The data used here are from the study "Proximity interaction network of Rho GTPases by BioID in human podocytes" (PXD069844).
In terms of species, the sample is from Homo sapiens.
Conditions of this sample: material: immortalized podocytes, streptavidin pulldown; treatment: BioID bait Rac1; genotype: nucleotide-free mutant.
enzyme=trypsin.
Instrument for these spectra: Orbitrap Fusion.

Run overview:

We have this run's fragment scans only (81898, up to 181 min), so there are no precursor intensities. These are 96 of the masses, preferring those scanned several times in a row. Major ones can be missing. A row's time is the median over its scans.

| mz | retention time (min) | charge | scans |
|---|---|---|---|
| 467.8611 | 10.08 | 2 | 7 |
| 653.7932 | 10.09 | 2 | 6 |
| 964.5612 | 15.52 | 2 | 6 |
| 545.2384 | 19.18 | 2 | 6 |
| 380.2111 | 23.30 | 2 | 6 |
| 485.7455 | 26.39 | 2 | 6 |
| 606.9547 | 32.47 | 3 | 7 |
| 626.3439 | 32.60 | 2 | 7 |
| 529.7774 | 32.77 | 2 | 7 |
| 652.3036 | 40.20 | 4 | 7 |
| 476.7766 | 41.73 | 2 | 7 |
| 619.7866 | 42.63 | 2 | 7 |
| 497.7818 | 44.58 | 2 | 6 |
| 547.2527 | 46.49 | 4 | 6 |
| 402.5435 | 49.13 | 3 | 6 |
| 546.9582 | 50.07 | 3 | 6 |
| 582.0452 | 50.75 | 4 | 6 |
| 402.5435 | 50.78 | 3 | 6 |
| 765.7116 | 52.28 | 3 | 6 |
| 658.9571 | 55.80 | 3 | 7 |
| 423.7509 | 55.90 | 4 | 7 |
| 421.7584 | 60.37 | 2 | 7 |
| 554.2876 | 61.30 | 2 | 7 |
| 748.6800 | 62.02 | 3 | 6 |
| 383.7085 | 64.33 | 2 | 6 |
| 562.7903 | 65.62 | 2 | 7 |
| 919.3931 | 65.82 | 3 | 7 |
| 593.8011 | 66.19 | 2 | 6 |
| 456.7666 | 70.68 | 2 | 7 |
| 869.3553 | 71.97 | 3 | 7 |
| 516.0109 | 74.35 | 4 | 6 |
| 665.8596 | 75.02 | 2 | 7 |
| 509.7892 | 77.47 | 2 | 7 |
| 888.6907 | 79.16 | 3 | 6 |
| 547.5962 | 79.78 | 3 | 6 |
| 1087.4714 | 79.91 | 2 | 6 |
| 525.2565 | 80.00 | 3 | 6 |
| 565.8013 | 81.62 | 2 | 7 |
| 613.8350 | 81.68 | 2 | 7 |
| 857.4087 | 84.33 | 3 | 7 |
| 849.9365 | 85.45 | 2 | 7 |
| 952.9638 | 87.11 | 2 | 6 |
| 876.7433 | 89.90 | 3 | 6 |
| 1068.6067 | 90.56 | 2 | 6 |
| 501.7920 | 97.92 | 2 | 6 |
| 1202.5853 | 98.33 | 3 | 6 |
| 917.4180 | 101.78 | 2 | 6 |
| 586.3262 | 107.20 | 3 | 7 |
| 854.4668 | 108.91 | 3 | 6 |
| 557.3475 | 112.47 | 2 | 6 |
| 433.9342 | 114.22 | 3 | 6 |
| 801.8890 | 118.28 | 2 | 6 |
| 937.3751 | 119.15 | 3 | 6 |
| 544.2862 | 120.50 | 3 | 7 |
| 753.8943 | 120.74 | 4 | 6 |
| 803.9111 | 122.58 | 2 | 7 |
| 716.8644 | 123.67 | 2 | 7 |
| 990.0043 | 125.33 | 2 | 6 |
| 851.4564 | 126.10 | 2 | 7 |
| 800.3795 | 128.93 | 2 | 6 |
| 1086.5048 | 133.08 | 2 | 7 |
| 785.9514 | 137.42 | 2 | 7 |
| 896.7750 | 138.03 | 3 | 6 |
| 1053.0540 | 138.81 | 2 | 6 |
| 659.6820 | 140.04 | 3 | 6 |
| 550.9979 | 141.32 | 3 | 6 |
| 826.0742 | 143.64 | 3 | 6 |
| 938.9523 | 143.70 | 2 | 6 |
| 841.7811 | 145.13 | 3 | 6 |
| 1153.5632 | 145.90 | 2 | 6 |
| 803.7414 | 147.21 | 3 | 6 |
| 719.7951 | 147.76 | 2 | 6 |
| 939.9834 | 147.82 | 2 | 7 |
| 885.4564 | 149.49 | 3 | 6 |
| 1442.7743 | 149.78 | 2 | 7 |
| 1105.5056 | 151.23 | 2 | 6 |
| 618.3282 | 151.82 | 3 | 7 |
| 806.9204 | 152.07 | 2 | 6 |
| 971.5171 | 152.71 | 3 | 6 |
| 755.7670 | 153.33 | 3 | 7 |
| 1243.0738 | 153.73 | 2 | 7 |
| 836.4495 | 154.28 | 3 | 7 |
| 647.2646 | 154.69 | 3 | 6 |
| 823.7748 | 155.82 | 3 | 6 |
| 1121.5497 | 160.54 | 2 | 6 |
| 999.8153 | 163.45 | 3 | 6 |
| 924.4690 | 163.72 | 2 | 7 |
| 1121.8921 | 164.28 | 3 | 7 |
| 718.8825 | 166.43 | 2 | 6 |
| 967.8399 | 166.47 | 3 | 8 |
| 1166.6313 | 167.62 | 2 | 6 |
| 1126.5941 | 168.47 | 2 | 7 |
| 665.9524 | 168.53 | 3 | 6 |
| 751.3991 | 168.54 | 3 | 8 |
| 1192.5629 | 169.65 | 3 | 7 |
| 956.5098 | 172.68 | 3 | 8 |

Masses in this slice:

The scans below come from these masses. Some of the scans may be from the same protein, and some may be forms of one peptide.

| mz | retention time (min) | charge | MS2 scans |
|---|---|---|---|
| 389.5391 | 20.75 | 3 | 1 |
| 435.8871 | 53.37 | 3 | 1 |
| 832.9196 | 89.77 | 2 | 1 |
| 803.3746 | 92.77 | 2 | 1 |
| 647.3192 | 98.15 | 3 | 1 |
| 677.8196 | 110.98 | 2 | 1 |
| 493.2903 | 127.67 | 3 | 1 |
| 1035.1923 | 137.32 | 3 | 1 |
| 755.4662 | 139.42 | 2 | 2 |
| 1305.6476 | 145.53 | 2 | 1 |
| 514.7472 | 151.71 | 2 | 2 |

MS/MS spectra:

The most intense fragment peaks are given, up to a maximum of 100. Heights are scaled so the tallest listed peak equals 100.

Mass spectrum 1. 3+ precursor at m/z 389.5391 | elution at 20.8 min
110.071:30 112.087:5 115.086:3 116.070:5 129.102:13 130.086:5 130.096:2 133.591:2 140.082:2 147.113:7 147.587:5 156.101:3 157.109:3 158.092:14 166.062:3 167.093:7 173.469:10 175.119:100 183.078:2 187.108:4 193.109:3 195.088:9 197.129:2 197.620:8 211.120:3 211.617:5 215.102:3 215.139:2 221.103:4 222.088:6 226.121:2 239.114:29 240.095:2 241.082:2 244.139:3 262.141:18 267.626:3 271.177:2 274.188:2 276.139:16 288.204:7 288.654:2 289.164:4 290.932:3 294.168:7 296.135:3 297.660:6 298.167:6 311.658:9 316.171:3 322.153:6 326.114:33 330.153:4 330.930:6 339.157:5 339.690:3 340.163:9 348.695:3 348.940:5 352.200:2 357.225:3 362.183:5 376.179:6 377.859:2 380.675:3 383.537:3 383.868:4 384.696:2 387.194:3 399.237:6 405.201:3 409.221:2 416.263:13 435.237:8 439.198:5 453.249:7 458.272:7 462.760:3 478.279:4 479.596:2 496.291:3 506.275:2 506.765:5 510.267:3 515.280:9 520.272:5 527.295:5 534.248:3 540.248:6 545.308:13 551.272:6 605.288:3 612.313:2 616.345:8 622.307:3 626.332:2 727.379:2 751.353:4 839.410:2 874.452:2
Hits: {"HRQEAEQLR": 0.99}
What each peak is: 175.119 y1 | 288.204 y2 | 416.263 y3 | 545.308 y4 | 616.345 y5 | 515.280 y8++ | 294.168 b2 | 147.587 b2++ | 211.617 b3++ | 551.272 b4 | 276.139 b4++ | 622.307 b5 | 311.658 b5++ | 751.353 b6 | 376.179 b6++ | 157.109 y1-H2O | 158.092 y1-NH3 | 271.177 y2-NH3 | 399.237 y3-NH3 | 527.295 y4-H2O | 727.379 y6-H2O | 506.275 y8-H2O++ | 506.765 y8-NH3++ | 405.201 b3-NH3 | 534.248 b4-NH3 | 267.626 b4-NH3++ | 605.288 b5-NH3 | 383.537 p-H2O+++ | 383.868 p-NH3+++ | 110.071 Imm-H | 112.087 Imm-R-NH3

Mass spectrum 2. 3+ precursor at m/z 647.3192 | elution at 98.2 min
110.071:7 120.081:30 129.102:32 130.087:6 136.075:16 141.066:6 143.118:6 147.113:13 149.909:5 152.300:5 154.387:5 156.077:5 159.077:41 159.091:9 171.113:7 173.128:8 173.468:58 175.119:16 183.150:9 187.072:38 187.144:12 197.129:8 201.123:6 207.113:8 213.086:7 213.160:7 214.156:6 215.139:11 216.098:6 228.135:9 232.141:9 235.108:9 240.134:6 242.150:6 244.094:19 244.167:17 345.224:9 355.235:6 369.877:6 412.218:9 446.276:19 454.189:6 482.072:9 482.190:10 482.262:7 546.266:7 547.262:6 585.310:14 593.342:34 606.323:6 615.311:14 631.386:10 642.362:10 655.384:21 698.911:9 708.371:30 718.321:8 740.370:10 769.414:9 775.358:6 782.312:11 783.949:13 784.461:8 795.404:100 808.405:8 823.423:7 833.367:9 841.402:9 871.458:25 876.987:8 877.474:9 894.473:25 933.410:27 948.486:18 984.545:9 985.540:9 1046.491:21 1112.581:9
Hits: {"ITNEKGEC[Carboxymethyl]IVSDFTIGR": 0.99}
What each peak is: 175.119 y1 | 232.141 y2 | 345.224 y3 | 446.276 y4 | 593.342 y5 | 708.371 y6 | 795.404 y7 | 894.473 y8 | 215.139 b2 | 933.410 b8 | 1046.491 b9 | 197.129 b2-H2O | 187.144 a2 | 120.081 Imm-F
Likely co-fragmented peptide: DAGEGLLAVQITDPEGKPK, charge 3, m/z 646.68; its peaks: 147.113 y1 | 187.072 b2 | 244.094 b3 | 244.167 y2 | 655.384 y6 | 871.458 y8 | 984.545 y9

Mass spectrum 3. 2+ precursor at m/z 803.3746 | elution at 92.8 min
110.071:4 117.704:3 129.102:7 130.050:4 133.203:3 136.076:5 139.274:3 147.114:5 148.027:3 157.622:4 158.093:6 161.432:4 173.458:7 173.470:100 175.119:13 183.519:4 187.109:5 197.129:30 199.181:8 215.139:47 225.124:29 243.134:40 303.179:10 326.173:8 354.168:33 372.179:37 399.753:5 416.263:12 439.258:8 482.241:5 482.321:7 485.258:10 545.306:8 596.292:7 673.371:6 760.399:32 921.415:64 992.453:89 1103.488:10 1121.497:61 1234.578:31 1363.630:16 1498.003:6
Hits: {"ELELEAC[Carboxymethyl]SQELQR": 0.99}
What each peak is: 175.119 y1 | 303.179 y2 | 416.263 y3 | 545.306 y4 | 673.371 y5 | 760.399 y6 | 921.415 y7 | 992.453 y8 | 1121.497 y9 | 1234.578 y10 | 1363.630 y11 | 243.134 b2 | 372.179 b3 | 485.258 b4 | 158.093 y1-NH3 | 1103.488 y9-H2O | 225.124 b2-H2O | 354.168 b3-H2O | 596.292 b5-H2O | 215.139 a2

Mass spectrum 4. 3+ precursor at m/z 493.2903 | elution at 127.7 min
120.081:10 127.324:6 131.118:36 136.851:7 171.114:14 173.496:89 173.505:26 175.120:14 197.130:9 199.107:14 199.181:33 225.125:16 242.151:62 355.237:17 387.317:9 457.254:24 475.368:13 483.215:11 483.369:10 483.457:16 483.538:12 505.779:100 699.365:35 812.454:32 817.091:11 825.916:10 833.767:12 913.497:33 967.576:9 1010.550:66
Hits: {"LQIIPTLC[Carboxymethyl]HLLR": 0.99}
What each peak is: 175.120 y1 | 699.365 y5 | 812.454 y6 | 913.497 y7 | 457.254 y7++ | 1010.550 y8 | 505.779 y8++ | 242.151 b2 | 355.237 b3 | 225.125 b2-NH3 | 171.114 int(PT-CO) | 199.107 int(PT)

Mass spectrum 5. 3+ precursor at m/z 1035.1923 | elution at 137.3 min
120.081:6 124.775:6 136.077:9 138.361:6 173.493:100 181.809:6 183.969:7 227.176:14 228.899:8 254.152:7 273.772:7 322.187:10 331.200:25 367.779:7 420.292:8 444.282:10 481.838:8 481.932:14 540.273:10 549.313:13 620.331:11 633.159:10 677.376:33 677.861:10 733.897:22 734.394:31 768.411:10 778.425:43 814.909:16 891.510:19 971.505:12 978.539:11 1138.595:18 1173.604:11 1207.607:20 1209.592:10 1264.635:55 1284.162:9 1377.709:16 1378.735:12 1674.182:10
Hits: {"AAAYNLVQHGITNLC[Carboxymethyl]VIGGDGSLTGANIFR": 0.90}
What each peak is: 322.187 y2 | 549.313 y4 | 677.376 y6 | 778.425 y7 | 891.510 y8 | 978.539 y9 | 1207.607 y12 | 1264.635 y13 | 1377.709 y14 | 1138.595 b11 | 620.331 b12++ | 733.897 b14++ | 120.081 Imm-F | 136.077 Imm-Y | 734.394 b14++ iso1

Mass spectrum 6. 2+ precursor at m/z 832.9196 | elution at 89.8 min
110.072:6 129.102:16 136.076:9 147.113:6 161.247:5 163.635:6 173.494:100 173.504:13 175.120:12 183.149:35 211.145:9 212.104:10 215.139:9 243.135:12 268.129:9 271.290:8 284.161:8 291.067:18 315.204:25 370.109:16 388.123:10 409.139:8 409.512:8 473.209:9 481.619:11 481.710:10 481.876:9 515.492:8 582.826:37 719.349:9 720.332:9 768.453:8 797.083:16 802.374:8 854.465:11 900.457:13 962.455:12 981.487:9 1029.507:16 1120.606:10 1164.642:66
Hits: {"EC[Carboxymethyl]PIPNVQNSPIPAK": 0.90}
What each peak is: 147.113 y1 | 315.204 y3 | 854.465 y8 | 1164.642 y11 | 582.826 y11++ | 291.067 b2 | 388.123 b3 | 129.102 y1-H2O | 370.109 b3-H2O

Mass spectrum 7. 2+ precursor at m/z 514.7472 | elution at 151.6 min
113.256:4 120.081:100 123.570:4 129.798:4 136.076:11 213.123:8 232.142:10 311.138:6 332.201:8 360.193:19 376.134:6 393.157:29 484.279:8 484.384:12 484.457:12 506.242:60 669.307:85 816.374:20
Hits: {"DRDGPAGGAGR": 0.60, "other": 0.40}
What each peak is: 232.142 y2 | 360.193 y4 | 669.307 b7 | 506.242 p-NH3++

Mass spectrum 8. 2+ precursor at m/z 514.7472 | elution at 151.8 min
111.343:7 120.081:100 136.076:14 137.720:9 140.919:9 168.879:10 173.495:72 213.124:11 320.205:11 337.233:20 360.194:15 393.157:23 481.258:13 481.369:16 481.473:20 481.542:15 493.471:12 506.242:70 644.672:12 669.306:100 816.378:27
Hits: {"DRDGPAGGAGR": 0.60, "other": 0.40}
What each peak is: 360.194 y4 | 669.306 b7 | 506.242 p-NH3++

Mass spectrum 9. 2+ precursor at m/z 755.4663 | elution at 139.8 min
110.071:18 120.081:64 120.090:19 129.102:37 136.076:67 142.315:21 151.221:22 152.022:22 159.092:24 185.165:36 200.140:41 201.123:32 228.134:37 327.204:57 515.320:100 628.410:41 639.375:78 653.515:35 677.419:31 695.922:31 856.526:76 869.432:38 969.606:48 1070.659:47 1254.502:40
Hits: {"VLNLTLIDLPGITK": 0.90}
What each peak is: 515.320 y5 | 628.410 y6 | 856.526 y8 | 969.606 y9 | 1070.659 y10 | 327.204 b3 | 129.102 y1-H2O | 185.165 a2

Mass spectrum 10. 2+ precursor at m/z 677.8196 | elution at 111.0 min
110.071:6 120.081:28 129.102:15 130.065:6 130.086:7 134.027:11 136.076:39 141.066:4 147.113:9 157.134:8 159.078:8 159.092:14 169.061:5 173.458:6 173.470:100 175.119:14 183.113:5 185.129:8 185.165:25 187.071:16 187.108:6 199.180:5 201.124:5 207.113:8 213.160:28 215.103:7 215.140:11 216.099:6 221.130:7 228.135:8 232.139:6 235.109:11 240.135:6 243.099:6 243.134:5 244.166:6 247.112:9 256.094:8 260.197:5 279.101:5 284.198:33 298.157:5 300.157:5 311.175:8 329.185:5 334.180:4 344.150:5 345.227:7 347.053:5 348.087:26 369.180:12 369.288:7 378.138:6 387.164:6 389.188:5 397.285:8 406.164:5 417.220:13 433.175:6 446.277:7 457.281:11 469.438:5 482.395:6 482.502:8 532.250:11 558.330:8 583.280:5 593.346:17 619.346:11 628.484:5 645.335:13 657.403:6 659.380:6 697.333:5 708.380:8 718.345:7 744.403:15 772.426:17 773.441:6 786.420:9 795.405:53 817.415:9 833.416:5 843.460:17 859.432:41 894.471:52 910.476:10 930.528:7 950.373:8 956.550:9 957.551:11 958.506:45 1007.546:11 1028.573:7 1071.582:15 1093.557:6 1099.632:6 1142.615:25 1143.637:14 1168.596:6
Against scan 2, this peptide measures about 585.31 Da lighter. Recurring here: that scan's y1, y2, y3, y4, y5, y6, y7 and y8.
Hits: {"GEC[Carboxymethyl]IVSDFTIGR": 0.99}
What each peak is: 175.119 y1 | 232.139 y2 | 345.227 y3 | 446.277 y4 | 593.346 y5 | 708.380 y6 | 795.405 y7 | 894.471 y8 | 1007.546 y9 | 187.071 b2 | 348.087 b3 | 169.061 b2-H2O | 159.078 a2 | 120.081 Imm-F
Likely co-fragmented peptide: LVAIVDVIDQNR, charge 2, m/z 677.89; its peaks: 213.160 b2 | 284.198 b3 | 397.285 b4 | 417.220 y3 | 532.250 y4 | 645.335 y5 | 744.403 y6 | 859.432 y7 | 958.506 y8 | 1071.582 y9 | 1142.615 y10

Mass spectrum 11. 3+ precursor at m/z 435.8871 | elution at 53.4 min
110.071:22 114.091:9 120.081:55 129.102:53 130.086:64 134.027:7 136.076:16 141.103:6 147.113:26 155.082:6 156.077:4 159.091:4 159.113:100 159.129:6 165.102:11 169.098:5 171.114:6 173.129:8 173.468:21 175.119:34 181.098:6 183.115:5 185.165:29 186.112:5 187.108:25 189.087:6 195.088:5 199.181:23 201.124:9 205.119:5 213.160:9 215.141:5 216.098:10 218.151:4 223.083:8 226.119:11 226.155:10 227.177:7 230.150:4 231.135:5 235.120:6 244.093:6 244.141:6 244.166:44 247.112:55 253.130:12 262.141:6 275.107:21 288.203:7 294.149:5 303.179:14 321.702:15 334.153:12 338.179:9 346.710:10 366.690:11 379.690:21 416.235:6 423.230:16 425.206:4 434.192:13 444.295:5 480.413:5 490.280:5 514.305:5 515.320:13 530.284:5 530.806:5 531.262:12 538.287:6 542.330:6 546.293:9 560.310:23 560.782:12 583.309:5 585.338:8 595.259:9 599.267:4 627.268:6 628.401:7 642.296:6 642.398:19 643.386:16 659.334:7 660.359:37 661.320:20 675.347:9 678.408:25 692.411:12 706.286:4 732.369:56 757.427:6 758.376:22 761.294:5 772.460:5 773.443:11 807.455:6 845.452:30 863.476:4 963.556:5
Hits: {"SVC[Carboxymethyl]LIGDKEQR": 0.99}
What each peak is: 175.119 y1 | 303.179 y2 | 560.310 y4 | 675.347 y5 | 338.179 y5++ | 732.369 y6 | 366.690 y6++ | 845.452 y7 | 423.230 y7++ | 187.108 b2 | 169.098 b2-H2O | 159.113 a2

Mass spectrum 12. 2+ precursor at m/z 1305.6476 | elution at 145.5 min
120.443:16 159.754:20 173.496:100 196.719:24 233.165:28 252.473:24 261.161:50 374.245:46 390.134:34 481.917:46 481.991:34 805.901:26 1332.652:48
Hits: {"IFLIDC[Carboxymethyl]PGVVYPSEDSETDIVLK": 0.60, "other": 0.40}
What each peak is: 1332.652 y12 | 261.161 b2 | 374.245 b3 | 233.165 a2 | 390.134 int(IDC[Carboxymethyl])

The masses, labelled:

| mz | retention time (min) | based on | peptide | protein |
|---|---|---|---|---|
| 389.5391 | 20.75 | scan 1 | HRQEAEQLR | LZTS2 |
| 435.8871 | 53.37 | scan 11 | SVC[Carboxymethyl]LIGDKEQR | SMARCA5 |
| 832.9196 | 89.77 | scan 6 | EC[Carboxymethyl]PIPNVQNSPIPAK | AAK1 |
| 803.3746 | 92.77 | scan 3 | ELELEAC[Carboxymethyl]SQELQR | LZTS2 |
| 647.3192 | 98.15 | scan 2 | ITNEKGEC[Carboxymethyl]IVSDFTIGR | NUP98 |
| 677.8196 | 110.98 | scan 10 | GEC[Carboxymethyl]IVSDFTIGR | NUP98 |
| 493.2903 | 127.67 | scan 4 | LQIIPTLC[Carboxymethyl]HLLR | GSDME |
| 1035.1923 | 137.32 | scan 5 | AAAYNLVQHGITNLC[Carboxymethyl]VIGGDGSLTGANIFR | PFKL |
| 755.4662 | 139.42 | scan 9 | VLNLTLIDLPGITK | DNM2 (or a close relative) |
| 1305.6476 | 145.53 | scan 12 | IFLIDC[Carboxymethyl]PGVVYPSEDSETDIVLK (uncertain) | GNL2, if the peptide is right |
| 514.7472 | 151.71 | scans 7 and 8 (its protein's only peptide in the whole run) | DRDGPAGGAGR (uncertain) | TMEM80, if the peptide is right (rests on one peptide) |

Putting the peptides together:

- Scans 1 and 3: 2 peptides of Leucine zipper putative tumor suppressor 2 (LZTS2, Q9BRK4). These scans cover residues 503-524 of its 669 residues.
- Scans 2 and 10: 2 peptides of Nuclear pore complex protein Nup98-Nup96 (NUP98, P52948). These scans cover residues 753-769 of its 1817 residues.